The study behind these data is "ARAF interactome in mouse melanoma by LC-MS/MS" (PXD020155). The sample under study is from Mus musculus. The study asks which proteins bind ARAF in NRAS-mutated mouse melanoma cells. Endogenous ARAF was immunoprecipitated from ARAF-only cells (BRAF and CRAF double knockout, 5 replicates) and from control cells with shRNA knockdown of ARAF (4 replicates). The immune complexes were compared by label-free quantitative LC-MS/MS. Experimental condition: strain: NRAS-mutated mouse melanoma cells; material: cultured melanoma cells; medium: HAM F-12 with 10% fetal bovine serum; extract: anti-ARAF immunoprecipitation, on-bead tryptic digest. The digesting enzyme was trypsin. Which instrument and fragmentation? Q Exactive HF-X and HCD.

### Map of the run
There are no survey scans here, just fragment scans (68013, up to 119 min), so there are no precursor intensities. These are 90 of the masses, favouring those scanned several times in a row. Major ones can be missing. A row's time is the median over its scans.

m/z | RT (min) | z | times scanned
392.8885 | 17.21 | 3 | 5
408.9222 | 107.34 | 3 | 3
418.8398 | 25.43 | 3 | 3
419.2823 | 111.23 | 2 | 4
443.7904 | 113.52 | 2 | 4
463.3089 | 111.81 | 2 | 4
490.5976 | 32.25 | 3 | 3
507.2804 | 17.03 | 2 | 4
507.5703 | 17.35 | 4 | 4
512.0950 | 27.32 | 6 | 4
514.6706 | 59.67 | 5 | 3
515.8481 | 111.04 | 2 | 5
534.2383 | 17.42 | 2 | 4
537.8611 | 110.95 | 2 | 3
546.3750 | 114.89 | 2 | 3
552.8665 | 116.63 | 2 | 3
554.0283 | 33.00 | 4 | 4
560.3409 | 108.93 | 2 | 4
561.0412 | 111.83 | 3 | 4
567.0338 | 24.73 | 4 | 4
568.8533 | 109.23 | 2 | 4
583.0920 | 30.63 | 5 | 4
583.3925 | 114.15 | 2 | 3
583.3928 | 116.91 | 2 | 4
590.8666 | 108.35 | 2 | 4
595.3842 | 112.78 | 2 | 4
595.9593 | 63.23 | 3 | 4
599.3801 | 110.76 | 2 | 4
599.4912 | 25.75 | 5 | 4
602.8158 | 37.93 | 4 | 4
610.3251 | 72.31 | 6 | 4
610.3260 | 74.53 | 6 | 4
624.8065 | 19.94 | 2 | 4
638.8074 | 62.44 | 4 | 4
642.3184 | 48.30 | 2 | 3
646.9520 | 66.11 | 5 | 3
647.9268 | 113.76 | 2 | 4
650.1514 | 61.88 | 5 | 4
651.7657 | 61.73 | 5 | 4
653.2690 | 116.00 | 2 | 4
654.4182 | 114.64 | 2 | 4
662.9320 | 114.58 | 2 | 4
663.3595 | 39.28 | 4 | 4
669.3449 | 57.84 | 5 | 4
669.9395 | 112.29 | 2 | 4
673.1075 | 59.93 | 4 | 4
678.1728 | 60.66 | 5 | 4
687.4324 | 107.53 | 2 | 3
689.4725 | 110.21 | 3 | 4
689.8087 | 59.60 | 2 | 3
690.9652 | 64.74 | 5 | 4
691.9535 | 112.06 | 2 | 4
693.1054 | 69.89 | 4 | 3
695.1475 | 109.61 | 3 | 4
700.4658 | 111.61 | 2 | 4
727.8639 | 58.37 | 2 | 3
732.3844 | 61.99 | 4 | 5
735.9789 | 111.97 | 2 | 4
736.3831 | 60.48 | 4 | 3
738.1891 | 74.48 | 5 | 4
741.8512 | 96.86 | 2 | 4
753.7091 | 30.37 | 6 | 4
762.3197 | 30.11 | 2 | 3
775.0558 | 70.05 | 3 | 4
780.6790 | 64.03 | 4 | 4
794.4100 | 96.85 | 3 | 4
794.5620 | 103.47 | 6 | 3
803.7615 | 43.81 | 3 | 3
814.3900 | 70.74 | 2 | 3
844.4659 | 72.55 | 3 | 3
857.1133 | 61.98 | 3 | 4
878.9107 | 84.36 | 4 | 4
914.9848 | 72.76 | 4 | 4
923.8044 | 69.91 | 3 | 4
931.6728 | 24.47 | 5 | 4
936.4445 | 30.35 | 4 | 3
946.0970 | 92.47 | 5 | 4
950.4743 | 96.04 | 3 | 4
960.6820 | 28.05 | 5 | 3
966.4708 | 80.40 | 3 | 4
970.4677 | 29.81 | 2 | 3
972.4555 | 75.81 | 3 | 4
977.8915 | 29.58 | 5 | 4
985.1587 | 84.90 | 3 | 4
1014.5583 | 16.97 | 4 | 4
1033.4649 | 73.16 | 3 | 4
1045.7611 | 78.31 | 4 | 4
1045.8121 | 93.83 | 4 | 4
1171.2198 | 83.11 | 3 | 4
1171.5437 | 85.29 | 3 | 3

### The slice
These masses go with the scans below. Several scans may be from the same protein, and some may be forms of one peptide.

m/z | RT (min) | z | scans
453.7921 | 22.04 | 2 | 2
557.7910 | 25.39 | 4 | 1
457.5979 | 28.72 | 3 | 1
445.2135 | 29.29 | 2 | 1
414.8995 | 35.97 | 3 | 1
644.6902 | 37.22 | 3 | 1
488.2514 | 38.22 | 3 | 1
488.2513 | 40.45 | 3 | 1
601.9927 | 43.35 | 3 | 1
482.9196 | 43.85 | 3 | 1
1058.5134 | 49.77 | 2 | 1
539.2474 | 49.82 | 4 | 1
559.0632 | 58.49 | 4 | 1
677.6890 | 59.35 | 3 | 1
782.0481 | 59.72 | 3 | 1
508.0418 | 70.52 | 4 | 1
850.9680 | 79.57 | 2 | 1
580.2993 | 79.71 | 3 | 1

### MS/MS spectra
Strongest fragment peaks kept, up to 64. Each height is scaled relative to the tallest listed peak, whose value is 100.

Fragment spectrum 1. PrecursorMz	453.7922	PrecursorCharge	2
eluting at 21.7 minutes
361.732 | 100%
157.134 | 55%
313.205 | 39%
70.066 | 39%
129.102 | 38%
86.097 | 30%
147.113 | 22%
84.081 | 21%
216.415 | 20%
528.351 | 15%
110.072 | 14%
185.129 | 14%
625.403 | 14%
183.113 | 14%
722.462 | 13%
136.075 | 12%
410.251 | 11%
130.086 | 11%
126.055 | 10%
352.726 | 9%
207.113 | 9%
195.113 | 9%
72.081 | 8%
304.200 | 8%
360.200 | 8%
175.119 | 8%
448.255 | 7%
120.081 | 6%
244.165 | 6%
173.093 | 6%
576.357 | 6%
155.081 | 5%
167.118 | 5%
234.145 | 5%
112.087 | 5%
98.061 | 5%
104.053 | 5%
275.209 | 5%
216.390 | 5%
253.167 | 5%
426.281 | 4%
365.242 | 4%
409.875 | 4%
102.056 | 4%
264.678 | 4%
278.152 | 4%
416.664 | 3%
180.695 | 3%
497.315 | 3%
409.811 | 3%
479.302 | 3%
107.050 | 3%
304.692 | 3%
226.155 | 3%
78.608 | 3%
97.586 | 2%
Labelled peaks: y1 +K 147.11 | y2 +K 275.21 | y5 +PGV 528.35 | y5++ 264.68 | y6 +P 625.40 | y6++ 313.21 | y7 +P 722.46 | y7++ 361.73 | b2 +AI 185.13 | y1-H2O 129.10 | y1-NH3 130.09 | y6-NH3++ 304.69 | b2-H2O 167.12 | a2 157.13 | PG internal 155.08 | PP internal 195.11 | PPPGV internal 448.26 | PPGVK internal 479.30 | immonium P 70.07 | immonium V 72.08 | immonium K-NH3 84.08 | immonium L/I 86.10
Proposed sequence: AIPPPGVKK
How sure: likely

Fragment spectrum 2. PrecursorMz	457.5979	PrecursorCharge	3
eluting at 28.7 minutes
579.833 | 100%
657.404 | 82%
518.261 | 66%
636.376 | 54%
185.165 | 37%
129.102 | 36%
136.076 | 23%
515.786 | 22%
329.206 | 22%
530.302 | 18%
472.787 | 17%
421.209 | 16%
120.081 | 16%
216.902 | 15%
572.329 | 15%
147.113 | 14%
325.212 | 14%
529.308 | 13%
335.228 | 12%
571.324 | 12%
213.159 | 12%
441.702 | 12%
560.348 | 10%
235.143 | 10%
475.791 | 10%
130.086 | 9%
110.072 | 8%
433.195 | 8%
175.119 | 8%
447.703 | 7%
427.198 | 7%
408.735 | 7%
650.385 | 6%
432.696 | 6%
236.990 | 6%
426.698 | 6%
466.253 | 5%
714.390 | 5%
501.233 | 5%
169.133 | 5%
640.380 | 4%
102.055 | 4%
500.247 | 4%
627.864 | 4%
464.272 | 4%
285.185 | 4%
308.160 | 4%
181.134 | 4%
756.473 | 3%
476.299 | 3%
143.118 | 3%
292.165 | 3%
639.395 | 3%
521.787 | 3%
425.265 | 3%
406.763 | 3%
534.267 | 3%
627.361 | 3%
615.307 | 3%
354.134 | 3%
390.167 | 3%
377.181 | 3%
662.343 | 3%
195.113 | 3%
Labelled peaks: y1 +K 147.11 | y5 560.35 | y6 +P 657.40 | y6++ 329.21 | y7 +V 756.47 | y9++ +PP 475.79 | b2 +KY 292.17 | b3 +E 421.21 | b4 +P 518.26 | b5 +P 615.31 | b5++ 308.16 | y1-H2O 129.10 | y1-NH3 130.09 | y6-H2O 639.40 | y6-NH3 640.38 | b4-H2O 500.25 | b4-NH3 501.23 | YEP internal 390.17 | immonium E 102.06 | immonium Y 136.08
Proposed sequence: KYEPPVPTRVGK
How sure: confident

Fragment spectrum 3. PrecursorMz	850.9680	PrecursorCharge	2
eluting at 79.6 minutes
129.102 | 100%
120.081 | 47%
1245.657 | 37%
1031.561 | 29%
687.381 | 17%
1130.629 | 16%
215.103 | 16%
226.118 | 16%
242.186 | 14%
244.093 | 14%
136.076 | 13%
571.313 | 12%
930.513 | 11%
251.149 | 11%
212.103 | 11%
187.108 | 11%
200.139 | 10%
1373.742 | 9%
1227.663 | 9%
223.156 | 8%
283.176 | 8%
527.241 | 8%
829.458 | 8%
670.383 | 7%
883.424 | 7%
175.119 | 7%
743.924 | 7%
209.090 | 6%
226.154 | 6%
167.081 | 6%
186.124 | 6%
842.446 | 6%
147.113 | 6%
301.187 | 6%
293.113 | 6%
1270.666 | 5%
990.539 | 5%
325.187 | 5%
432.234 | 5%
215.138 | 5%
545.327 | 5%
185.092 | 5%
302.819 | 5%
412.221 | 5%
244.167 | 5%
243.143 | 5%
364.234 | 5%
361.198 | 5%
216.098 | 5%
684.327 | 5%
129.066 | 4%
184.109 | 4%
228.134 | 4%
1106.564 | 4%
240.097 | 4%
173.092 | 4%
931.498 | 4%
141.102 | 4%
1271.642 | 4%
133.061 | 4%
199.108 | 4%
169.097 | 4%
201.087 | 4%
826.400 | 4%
Labelled peaks: y1 +R 175.12 | y2 +W 361.20 | y3 +A 432.23 | y4 +L 545.33 | y7 +NAV 829.46 | y8 +T 930.51 | y9 +T 1031.56 | y10 +V 1130.63 | y11 +D 1245.66 | y12 +K 1373.74 | y12++ 687.38 | y13++ +L 743.92 | b2 +DV 215.10 | b5 +LKD 571.31 | b6 +V 670.38 | y11-H2O 1227.66 | a2 187.11 | p-NH3++ 842.45
Proposed sequence: DVLKDVTTNAVLAWR
How sure: confident

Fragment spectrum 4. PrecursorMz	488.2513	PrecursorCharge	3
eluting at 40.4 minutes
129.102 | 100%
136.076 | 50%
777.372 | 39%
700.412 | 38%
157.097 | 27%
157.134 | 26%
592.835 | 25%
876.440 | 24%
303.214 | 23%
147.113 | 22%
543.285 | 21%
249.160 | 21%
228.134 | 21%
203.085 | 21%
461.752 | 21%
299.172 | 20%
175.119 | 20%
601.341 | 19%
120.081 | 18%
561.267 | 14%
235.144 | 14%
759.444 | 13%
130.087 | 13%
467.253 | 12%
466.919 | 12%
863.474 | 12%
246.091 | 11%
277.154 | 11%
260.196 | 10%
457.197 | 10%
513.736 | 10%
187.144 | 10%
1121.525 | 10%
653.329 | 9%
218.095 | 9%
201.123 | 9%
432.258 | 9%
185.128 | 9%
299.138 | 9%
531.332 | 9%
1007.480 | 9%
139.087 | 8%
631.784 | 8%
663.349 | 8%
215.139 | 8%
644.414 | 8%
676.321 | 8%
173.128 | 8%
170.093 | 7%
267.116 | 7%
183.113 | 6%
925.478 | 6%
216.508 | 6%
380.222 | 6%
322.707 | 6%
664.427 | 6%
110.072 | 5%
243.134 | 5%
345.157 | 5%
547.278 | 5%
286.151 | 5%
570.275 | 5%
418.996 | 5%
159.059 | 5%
Labelled peaks: y1 +R 175.12 | y2 +K 303.21 | y4 +ED 547.28 | y5 +E 676.32 | y6 +T 777.37 | y7 +V 876.44 | y8 +M 1007.48 | y9 +N 1121.53 | y9++ 561.27 | y11++ +AI 653.33 | b2 +GV 157.10 | b3 +A 228.13 | b2-H2O 139.09 | a2 129.10 | AIN internal 299.17 | NMV internal 345.16
Proposed sequence: GVAINMVTEEDKR isolated at M+1
How sure: probable

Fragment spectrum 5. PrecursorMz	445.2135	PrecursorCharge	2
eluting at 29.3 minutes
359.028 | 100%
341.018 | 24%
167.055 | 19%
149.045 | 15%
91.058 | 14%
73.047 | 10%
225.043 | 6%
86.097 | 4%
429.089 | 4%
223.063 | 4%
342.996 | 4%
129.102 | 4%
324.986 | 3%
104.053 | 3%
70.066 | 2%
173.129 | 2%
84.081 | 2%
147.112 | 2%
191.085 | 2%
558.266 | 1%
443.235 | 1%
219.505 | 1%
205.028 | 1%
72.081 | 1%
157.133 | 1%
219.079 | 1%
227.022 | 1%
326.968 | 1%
Labelled peaks: y4 443.24 | y5 +D 558.27 | b2 +MS 219.08 | a2 191.09 | immonium P 70.07 | immonium L/I 86.10 | immonium M 104.05
Proposed sequence: MSLDGNPR
How sure: probable

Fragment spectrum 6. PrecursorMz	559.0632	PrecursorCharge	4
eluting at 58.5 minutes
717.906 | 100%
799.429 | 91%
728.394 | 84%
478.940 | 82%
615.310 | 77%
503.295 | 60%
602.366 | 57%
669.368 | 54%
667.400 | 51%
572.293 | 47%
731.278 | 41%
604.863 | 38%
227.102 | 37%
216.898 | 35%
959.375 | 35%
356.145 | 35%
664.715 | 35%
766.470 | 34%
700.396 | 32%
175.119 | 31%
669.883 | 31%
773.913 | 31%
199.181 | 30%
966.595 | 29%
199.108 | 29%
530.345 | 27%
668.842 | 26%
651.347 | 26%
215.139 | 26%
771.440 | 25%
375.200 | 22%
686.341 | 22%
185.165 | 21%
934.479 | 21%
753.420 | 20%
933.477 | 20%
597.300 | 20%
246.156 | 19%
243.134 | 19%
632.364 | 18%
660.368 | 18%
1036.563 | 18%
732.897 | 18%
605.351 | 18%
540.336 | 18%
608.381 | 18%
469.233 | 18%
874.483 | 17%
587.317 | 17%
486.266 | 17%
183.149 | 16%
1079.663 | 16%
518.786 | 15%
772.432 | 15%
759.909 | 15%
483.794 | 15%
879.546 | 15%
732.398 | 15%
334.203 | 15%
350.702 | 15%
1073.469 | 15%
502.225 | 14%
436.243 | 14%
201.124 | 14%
Labelled peaks: y4 530.35 | y5 +H 667.40 | y5++ 334.20 | y6 +V 766.47 | y7 +L 879.55 | y8 +S 966.60 | y8++ 483.79 | y9 +L 1079.66 | y9++ 540.34 | y10++ +E 604.86 | y12++ +PE 717.91 | y12+++ 478.94 | y13++ +A 753.42 | b4 502.23 | b5 +L 615.31 | b6 +I 728.39 | b7 +A 799.43 | y11-H2O++ 660.37 | b5-H2O 597.30 | b12-H2O++ 668.84 | a5 587.32 | a6 700.40 | a7 771.44 | PE-CO internal 199.11 | LS internal 201.12 | TL internal 215.14 | PE internal 227.10 | EL internal 243.13 | PEE internal 356.15 | DRTL internal 486.27
Proposed sequence: EDRTLIAPEELSLVHNLRK
How sure: confident

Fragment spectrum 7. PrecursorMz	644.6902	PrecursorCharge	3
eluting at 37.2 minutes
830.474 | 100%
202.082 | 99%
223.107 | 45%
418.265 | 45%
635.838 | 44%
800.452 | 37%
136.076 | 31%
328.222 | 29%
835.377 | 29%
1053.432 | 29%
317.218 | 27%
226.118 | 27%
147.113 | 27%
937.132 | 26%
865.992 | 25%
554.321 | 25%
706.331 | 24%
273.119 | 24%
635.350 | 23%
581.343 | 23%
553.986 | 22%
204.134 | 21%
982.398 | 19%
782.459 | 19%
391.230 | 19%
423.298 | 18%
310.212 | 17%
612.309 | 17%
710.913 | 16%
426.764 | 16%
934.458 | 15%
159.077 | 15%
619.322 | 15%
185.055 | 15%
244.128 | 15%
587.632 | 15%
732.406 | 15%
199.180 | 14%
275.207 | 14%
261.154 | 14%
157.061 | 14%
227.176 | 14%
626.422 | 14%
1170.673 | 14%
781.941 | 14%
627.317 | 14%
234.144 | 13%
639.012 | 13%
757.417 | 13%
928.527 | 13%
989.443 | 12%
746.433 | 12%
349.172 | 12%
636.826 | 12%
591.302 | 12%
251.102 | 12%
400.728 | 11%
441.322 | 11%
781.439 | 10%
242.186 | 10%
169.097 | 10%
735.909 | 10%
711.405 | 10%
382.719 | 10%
Labelled peaks: y1 +K 147.11 | y2 +K 275.21 | y7 800.45 | y7++ 400.73 | y10 +EIK 1170.67 | y12++ +HL 710.91 | y13++ +A 746.43 | y14++ +A 781.94 | y15++ +P 830.47 | y15+++ 553.99 | y16++ +A 865.99 | b2 +SN 202.08 | b3 +A 273.12 | b2-NH3 185.06 | p-NH3+++ 639.01 | PAAHLE internal 619.32 | y15+++ isotope 554.32
Proposed sequence: SNAPAAHLEIKPDELAKK
How sure: confident

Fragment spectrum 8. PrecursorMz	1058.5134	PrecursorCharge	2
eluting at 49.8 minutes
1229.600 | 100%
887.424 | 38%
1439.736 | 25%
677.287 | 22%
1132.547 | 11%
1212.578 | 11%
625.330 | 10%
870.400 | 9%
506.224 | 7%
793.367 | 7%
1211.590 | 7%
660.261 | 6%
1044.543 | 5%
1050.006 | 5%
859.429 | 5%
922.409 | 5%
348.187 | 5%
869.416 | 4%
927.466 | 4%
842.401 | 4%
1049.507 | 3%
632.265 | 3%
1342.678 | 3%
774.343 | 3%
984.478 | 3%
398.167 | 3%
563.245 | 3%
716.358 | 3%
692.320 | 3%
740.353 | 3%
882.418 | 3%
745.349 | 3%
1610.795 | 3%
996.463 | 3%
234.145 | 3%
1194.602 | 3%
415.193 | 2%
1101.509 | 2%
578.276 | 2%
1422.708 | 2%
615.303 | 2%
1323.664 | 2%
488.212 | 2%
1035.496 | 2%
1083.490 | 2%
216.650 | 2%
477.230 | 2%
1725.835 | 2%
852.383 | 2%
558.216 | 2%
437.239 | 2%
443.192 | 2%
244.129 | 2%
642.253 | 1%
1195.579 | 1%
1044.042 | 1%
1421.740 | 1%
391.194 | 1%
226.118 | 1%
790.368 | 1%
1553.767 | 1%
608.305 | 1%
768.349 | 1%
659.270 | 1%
Labelled peaks: y2 +SK 234.15 | y3 +N 348.19 | y4 +E 477.23 | y5 +T 578.28 | y6 +N 692.32 | y7 +T 793.37 | y8 +E 922.41 | y9 +L 1035.50 | y10 +P 1132.55 | y11 +P 1229.60 | y11++ 615.30 | y12 +L 1342.68 | y13 +P 1439.74 | y14 +N 1553.77 | y15 +G 1610.80 | y16 +D 1725.84 | y17++ +K 927.47 | b3 +FDK 391.19 | b4 +D 506.22 | b5 +G 563.25 | b6 +N 677.29 | b7 +P 774.34 | b8 +L 887.42 | b9 +P 984.48 | b12 +PLE 1323.66 | y11-H2O 1211.59 | y11-NH3 1212.58 | y13-NH3 1422.71 | b4-H2O 488.21 | b6-NH3 660.26 | b8-H2O 869.42 | b8-NH3 870.40 | a8 859.43 | p-H2O++ 1049.51 | p-NH3++ 1050.01 | DK internal 244.13 | KDGN internal 415.19 | PPLE internal 437.24
Proposed sequence: FDKDGNPLPPLETNTENSK
How sure: confident

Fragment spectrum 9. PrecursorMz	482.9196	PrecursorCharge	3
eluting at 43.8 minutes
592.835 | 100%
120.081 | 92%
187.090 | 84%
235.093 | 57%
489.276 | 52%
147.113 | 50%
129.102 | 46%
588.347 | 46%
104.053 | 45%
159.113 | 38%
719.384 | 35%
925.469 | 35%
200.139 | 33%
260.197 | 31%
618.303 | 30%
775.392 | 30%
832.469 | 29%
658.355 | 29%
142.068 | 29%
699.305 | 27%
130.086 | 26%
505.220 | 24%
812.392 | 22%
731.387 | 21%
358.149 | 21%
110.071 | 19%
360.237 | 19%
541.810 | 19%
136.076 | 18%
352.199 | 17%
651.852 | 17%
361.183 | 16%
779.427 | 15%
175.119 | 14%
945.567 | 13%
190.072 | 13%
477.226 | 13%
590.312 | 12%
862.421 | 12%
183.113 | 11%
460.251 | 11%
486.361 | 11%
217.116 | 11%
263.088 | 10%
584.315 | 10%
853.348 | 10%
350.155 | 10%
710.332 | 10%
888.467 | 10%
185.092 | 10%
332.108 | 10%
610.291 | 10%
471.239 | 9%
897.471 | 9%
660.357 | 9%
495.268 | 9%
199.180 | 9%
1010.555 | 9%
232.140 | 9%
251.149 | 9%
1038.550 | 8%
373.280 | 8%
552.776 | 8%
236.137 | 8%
Labelled peaks: y1 +K 147.11 | y2 +I 260.20 | y3 +L 373.28 | y4 +I 486.36 | y11++ 592.84 | y12++ +M 658.36 | b2 +MM 263.09 | y1-H2O 129.10 | y1-NH3 130.09 | y11-NH3++ 584.32 | a2 235.09 | immonium M 104.05
Proposed sequence: MMPRGEGSDILIK
How sure: confident

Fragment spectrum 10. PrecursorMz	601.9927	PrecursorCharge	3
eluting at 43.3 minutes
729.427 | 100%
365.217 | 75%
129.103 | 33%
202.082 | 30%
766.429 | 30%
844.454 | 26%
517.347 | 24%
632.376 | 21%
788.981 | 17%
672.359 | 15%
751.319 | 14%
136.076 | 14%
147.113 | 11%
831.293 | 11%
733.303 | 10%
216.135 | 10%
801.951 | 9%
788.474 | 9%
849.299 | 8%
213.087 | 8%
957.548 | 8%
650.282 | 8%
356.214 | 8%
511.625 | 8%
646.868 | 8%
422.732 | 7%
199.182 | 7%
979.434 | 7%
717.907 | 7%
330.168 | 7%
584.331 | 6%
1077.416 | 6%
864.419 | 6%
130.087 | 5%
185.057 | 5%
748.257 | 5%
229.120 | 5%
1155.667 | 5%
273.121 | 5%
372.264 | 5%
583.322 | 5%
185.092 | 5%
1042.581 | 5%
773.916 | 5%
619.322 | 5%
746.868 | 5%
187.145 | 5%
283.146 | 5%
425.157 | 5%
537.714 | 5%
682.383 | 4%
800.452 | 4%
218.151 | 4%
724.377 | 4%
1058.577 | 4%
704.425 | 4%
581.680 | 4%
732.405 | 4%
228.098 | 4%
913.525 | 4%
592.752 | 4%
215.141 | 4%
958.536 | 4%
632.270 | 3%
Against scan 7, the neutral mass is about 128.09 Da lighter. The peaks in common include that scan's b2, b3 and y1. Moved by the same mass, divided by the ion's charge: scan 7's y7 to 672.36 (y6 here), y10 to 1042.58 (y9 here), y12++ to 646.87 (y11++ here), y13++ to 682.38 (y12++ here), y14++ to 717.91 (y13++ here).
Labelled peaks: y1 +K 147.11 | y2 +A 218.15 | y6 672.36 | y7 +K 800.45 | y9 +EI 1042.58 | y10 +L 1155.67 | y11++ +H 646.87 | y12++ +A 682.38 | y13++ +A 717.91 | y14++ +P 766.43 | y15++ +A 801.95 | b2 +SN 202.08 | b3 +A 273.12 | y1-H2O 129.10 | y1-NH3 130.09 | b2-NH3 185.06 | PAAHLE internal 619.32
Proposed sequence: SNAPAAHLEIKPDELAK
How sure: confident

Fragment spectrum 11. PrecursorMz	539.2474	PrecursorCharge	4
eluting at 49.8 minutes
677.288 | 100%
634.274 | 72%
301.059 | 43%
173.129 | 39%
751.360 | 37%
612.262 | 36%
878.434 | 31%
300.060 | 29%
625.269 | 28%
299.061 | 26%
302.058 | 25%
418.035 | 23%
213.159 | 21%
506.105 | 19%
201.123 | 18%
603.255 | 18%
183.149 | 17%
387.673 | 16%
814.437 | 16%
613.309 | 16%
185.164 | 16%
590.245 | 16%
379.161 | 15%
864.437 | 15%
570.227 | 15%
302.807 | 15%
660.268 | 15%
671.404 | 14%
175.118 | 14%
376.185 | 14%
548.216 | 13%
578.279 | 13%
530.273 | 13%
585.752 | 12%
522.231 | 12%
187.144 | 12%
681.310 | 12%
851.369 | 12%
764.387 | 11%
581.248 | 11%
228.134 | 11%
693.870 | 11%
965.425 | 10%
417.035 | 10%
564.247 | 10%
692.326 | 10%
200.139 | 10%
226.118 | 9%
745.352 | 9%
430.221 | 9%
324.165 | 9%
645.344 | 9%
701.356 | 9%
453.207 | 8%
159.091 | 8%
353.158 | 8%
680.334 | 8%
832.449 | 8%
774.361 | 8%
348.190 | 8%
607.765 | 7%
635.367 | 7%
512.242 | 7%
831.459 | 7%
Labelled peaks: y3 +NSK 348.19 | y5 +TE 578.28 | y6 +N 692.33 | y10++ 585.75 | y11++ +P 634.27 | b6 677.29 | b7++ +P 387.67 | b12++ 681.31 | y11-H2O++ 625.27 | b6-NH3 660.27 | b7-NH3++ 379.16
Proposed sequence: FDKDGNPLPPLETNTENSK and a calcium ion in place of two protons (+37.947 Da), position not fixed by the fragments
How sure: possible

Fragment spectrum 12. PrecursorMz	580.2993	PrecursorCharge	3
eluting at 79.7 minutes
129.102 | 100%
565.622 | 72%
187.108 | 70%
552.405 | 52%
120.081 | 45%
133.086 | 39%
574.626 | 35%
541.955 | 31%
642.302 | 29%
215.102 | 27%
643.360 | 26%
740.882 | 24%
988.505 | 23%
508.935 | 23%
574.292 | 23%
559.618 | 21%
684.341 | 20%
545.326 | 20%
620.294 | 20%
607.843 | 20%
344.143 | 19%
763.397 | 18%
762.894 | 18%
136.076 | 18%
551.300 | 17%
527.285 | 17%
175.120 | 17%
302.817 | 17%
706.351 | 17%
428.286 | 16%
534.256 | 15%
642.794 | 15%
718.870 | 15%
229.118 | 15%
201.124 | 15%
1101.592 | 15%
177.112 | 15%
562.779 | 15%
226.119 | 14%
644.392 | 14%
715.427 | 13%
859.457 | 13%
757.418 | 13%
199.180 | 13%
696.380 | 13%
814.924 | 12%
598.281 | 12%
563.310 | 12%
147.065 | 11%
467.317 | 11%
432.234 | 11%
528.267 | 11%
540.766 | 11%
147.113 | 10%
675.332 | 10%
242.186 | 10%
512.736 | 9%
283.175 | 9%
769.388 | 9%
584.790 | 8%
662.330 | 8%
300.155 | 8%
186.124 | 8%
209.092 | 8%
Compared with scan 3, the neutral mass is about 37.95 Da heavier. The peaks in common include that scan's b2, y1, y3 and y4. Moved by the same mass, divided by the ion's charge: scan 3's y12++ to 706.35, y13++ to 762.89.
Labelled peaks: y1 +R 175.12 | y3 +AW 432.23 | y4 +L 545.33 | y5 +V 644.39 | y6 +A 715.43 | y11++ 642.30 | y12++ +K 706.35 | y13++ +L 762.89 | y13+++ 508.94 | y14+++ +V 541.96 | b2 +DV 215.10 | b9++ 512.74 | a2 187.11 | p-H2O+++ 574.29 | p-NH3+++ 574.63 | y13++ isotope 763.40
Proposed sequence: DVLKDVTTNAVLAWR plus a calcium ion in place of two protons (+37.947 Da), site not determined
How sure: probable

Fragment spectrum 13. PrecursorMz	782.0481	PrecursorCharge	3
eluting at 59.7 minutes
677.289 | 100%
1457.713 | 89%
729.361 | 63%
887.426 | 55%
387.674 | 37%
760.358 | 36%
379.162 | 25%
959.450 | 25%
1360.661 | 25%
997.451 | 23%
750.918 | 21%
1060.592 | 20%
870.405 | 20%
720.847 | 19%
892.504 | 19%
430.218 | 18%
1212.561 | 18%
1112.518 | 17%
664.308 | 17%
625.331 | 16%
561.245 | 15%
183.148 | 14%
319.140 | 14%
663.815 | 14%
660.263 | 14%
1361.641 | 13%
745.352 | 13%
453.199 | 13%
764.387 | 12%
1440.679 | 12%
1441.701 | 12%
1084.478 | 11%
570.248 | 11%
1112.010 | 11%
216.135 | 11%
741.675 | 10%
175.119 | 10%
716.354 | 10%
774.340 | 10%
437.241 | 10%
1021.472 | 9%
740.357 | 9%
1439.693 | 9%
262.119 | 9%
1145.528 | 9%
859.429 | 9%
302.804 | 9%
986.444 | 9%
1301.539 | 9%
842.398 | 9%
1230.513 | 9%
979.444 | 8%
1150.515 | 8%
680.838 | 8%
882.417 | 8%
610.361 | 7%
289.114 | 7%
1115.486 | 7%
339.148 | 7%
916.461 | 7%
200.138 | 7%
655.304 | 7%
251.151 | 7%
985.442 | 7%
Labelled peaks: y9 1021.47 | y10 +E 1150.52 | y12 +PL 1360.66 | y12++ 680.84 | y13 +P 1457.71 | y13++ 729.36 | b6 677.29 | b6++ 339.15 | b7 +P 774.34 | b7++ 387.67 | b8 +L 887.43 | y13-H2O 1439.69 | y13-NH3 1440.68 | y13-NH3++ 720.85 | b6-NH3 660.26 | b7-NH3++ 379.16 | b8-NH3 870.41 | a8 859.43 | SK internal 216.14 | PPLE internal 437.24
Proposed sequence: FDKDGNPLPPLETNTENSKN(deam)L
How sure: unlikely
Next best: FDKDGNPLPPLETN(deam)TENSKNL (unlikely); FDKDGNPLPPLETNTEN(deam)SKNL (unlikely)

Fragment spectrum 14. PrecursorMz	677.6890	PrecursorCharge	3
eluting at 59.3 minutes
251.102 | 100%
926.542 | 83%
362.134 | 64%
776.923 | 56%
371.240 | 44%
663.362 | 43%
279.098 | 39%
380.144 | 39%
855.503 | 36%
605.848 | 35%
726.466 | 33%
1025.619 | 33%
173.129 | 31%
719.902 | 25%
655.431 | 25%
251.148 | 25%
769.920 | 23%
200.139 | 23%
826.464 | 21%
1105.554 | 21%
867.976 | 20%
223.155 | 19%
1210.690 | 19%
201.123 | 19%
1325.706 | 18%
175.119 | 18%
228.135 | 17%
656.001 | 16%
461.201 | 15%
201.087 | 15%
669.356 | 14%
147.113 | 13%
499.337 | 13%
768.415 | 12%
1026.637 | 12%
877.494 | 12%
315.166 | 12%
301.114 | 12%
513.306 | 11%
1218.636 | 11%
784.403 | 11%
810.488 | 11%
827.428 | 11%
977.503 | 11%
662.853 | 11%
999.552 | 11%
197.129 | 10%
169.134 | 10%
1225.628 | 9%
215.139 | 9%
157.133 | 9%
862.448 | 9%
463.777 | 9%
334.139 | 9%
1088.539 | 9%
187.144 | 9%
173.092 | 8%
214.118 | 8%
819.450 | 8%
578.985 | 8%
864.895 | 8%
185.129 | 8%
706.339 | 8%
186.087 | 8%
Labelled peaks: y1 +R 175.12 | y3 +PV 371.24 | y4 +K 499.34 | y6 +GV 655.43 | y7 +A 726.47 | y8 +E 855.50 | y9 +A 926.54 | y9++ 463.78 | y10 +V 1025.62 | y10++ 513.31 | y12 +GQ 1210.69 | y12++ 605.85 | y13 +D 1325.71 | y13++ 663.36 | y14++ +L 719.90 | y15++ +N 776.92 | y16++ +V 826.46 | b2 +DY 279.10 | b3 +T 380.14 | b6 +VNL 706.34 | y15-NH3++ 768.42 | y17-H2O++ 867.98 | b3-H2O 362.13 | b4-H2O 461.20 | a2 251.10 | PV-CO internal 169.13 | AE-CO internal 173.09 | TV-CO internal 173.13 | GQ internal 186.09 | PV internal 197.13 | NL-CO internal 200.14 | AE internal 201.09 | TV internal 201.12 | VN internal 214.12 | NL internal 228.14 | DGQ internal 301.11 | TVN internal 315.17
Proposed sequence: DYTVNLDGQVAEAGVKPVR
How sure: confident

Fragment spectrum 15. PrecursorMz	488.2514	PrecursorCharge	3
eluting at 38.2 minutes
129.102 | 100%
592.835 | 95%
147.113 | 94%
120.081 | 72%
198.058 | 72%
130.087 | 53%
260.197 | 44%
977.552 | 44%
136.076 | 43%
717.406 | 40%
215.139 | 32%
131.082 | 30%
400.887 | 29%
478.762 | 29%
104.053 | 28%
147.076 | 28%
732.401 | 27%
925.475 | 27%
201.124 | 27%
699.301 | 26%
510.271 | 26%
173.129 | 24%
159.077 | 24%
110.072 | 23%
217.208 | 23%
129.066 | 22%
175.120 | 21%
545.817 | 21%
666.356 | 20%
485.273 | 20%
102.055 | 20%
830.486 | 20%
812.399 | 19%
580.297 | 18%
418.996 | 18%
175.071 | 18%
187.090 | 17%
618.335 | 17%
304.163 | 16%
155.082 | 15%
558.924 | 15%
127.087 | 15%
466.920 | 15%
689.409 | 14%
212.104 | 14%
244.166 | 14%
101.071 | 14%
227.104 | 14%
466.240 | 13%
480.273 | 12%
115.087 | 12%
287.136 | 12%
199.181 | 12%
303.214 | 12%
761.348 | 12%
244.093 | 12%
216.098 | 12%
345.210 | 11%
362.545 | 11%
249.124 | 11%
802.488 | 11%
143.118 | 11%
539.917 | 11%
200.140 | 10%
Compared with scan 9, this peptide measures about 16.00 Da heavier. The peaks in common include that scan's y1, y2 and y11++. Shifted by that mass, divided by the ion's charge: scan 9's y12++ to 666.36.
Labelled peaks: y1 +K 147.11 | y2 +I 260.20 | y11++ 592.84 | y12++ +M(ox) 666.36 | y1-H2O 129.10 | y1-NH3 130.09 | p-CH4SO+++ 466.92 | GEG internal 244.09 | immonium E 102.06 | immonium M 104.05
Proposed sequence: MM(ox)PRGEGSDILIK
How sure: likely
Next best: M(ox)MPRGEGSDILIK (unlikely)

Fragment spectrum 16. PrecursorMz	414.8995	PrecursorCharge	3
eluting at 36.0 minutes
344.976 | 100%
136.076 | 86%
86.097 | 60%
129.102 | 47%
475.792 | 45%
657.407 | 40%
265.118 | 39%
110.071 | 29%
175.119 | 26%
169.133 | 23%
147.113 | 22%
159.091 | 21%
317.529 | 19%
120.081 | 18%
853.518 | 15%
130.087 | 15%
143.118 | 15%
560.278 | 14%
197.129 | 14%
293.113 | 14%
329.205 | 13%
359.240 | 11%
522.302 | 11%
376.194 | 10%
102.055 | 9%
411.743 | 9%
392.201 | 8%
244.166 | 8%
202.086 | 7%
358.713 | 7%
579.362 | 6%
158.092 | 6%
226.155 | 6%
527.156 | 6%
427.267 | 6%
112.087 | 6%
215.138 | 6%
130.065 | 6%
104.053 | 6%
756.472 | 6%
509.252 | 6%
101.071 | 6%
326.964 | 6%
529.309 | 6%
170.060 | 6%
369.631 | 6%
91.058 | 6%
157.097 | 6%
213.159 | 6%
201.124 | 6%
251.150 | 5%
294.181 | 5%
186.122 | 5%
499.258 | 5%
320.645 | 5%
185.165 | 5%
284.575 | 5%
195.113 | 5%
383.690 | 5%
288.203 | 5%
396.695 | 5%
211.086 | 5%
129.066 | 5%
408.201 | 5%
Relative to scan 2, this peptide measures about 128.10 Da lighter. Recurring here: that scan's y1, y6, y6++, y7 and y9++. Moved by the same mass: that scan's b3 to 293.11 (b2 here).
Labelled peaks: y1 +K 147.11 | y6 657.41 | y6++ 329.21 | y7 +V 756.47 | y8 +P 853.52 | y8++ 427.27 | y9++ +P 475.79 | y9+++ 317.53 | b2 +YE 293.11 | y1-H2O 129.10 | y1-NH3 130.09 | y2-H2O 186.12 | a2 265.12 | PPV internal 294.18 | immonium E 102.06 | immonium R-NH3 112.09 | immonium Y 136.08
Proposed sequence: YEPPVPTRVGK
How sure: confident

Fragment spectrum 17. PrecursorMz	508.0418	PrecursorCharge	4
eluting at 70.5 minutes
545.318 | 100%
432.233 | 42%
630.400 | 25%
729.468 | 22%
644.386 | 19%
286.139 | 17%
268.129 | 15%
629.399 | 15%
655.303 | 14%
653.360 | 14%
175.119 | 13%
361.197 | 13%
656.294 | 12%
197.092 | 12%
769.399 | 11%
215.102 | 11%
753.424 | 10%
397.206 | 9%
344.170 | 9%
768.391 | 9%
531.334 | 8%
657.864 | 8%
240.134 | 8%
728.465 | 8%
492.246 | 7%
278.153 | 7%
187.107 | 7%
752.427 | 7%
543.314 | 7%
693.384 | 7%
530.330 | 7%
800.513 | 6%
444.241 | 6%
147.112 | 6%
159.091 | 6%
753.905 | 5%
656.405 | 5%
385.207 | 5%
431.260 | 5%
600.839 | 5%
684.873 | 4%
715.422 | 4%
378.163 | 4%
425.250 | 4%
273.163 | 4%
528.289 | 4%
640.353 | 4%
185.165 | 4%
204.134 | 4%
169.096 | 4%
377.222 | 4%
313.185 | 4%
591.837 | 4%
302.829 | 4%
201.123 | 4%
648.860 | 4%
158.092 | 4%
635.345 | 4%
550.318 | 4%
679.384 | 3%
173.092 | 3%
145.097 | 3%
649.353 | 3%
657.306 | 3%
Relative to scan 3, this peptide measures about 328.22 Da heavier. Shared peaks include that scan's y1, y2, y3 and y4. Moved by the same mass: that scan's b2 to 543.31 (b5 here).
Labelled peaks: y1 +R 175.12 | y2 +W 361.20 | y3 +A 432.23 | y4 +L 545.32 | y4++ 273.16 | y5 +V 644.39 | y6 +A 715.42 | b2 +LS 201.12 | b4 +KD 444.24 | b5 +V 543.31 | b6 +L 656.41 | b10++ 550.32 | b11++ +T 600.84 | b12++ +N 657.86 | b13++ +A 693.38 | y1-NH3 158.09 | y2-NH3 344.17 | y4-NH3 528.29 | b11-H2O++ 591.84 | b12-H2O++ 648.86 | b12-NH3++ 649.35 | b13-NH3++ 684.87 | DV-CO internal 187.11 | DV internal 215.10 | immonium W 159.09
Proposed sequence: LSKDVLKDVTTNAVLAWR
How sure: confident
Probable co-eluting peptide: KQPALDVLYDVMK (3+, m/z 507.28): y1 147.11 | y2 278.15 | y3 377.22 | b4 425.25 | y4 492.25 | b6 653.36 | b7 752.43 | y6 768.39

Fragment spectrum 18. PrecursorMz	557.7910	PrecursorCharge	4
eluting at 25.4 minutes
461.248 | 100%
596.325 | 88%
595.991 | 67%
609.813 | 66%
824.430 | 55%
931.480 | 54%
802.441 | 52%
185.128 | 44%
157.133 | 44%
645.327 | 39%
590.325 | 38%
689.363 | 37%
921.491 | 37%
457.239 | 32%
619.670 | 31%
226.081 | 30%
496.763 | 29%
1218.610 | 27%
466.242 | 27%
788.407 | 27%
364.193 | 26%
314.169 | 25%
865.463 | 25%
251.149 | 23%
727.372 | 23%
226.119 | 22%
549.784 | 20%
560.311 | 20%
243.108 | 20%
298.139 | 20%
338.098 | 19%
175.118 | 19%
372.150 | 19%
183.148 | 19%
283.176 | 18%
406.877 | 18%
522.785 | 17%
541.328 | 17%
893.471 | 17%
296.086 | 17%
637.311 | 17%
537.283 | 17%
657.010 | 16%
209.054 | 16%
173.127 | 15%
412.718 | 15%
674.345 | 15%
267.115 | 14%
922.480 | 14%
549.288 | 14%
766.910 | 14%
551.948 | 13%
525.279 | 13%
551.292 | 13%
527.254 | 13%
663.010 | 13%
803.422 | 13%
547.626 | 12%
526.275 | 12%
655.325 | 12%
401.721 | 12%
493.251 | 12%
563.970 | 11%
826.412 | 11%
Labelled peaks: y1 +R 175.12 | y5 590.33 | y6 +H 727.37 | y6++ 364.19 | y7 +P 824.43 | y7++ 412.72 | y8 +P 921.49 | y8++ 461.25 | y9++ +A 496.76 | y11 +PE 1218.61 | y11++ 609.81 | y11+++ 406.88 | y12++ +A 645.33 | y15++ +GTK 788.41 | y17++ +PL 893.47 | y17+++ 595.99 | y18+++ +A 619.67 | b2 +NQ 243.11 | b3 +E 372.15 | b2-NH3 226.08 | EAP internal 298.14 | y17+++ isotope 596.33
Proposed sequence: NQEAPLGTKAPEAPPHSEKAR
How sure: confident
Probable co-eluting peptide: ALELEQERK (2+, m/z 558.31): b2 185.13 | b3 314.17 | y4 560.31 | y6 802.44 | y7 931.48

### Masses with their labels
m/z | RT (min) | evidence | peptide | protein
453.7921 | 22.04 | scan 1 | AIPPPGVKK (uncertain) | BC005685 protein (Q99J11), if the peptide is right
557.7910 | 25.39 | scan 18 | NQEAPLGTKAPEAPPHSEKAR | Spats2l
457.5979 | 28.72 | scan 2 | KYEPPVPTRVGK | Psmc1
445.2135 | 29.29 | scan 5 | MSLDGNPR | Spats2l
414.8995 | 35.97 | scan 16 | YEPPVPTRVGK | Psmc1
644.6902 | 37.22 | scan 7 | SNAPAAHLEIKPDELAKK | Spats2l
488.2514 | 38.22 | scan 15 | MM(ox)PRGEGSDILIK (site uncertain) | BC005685 protein (Q99J11)
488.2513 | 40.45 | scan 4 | GVAINMVTEEDKR isolated at M+1 | Eif4a1
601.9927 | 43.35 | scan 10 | SNAPAAHLEIKPDELAK | Spats2l
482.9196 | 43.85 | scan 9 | MMPRGEGSDILIK | BC005685 protein (Q99J11)
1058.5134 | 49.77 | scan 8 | FDKDGNPLPPLETNTENSK | BC005685 protein (Q99J11)
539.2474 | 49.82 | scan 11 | FDKDGNPLPPLETNTENSK + a calcium ion in place of two protons (+37.947 Da) (site open) (only a guess) | BC005685 protein (Q99J11), if the peptide is right
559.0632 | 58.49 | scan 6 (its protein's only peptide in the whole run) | EDRTLIAPEELSLVHNLRK | Dap3 (rests on one peptide)
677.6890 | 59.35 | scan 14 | DYTVNLDGQVAEAGVKPVR | Med26
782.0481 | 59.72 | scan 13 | FDKDGNPLPPLETNTENSKN(deam)L (site uncertain) | BC005685 protein (Q99J11)
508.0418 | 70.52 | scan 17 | LSKDVLKDVTTNAVLAWR | BC005685 protein (Q99J11)
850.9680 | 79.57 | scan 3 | DVLKDVTTNAVLAWR | BC005685 protein (Q99J11)
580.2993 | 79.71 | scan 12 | DVLKDVTTNAVLAWR + a calcium ion in place of two protons (+37.947 Da) (site open) | BC005685 protein (Q99J11)

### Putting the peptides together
- Scans 2 and 16: 2 peptides of 26S proteasome regulatory subunit 4 (Psmc1, P62192). These scans cover residues 24-35 of its 440 residues.
- Scans 3, 8, 9, 12, 13, 15 and 17: 5 peptides of BC005685 protein (BC005685, Q99J11). These scans cover residues 199-216, 253-265 and 384-404 of its 404 residues. Scans 1 and 11 may belong here too.
- Scans 5, 7, 10 and 18: 4 peptides of SPATS2-like protein (Spats2l, Q91WJ7). These scans cover residues 158-165, 199-216 and 489-509 of its 558 residues.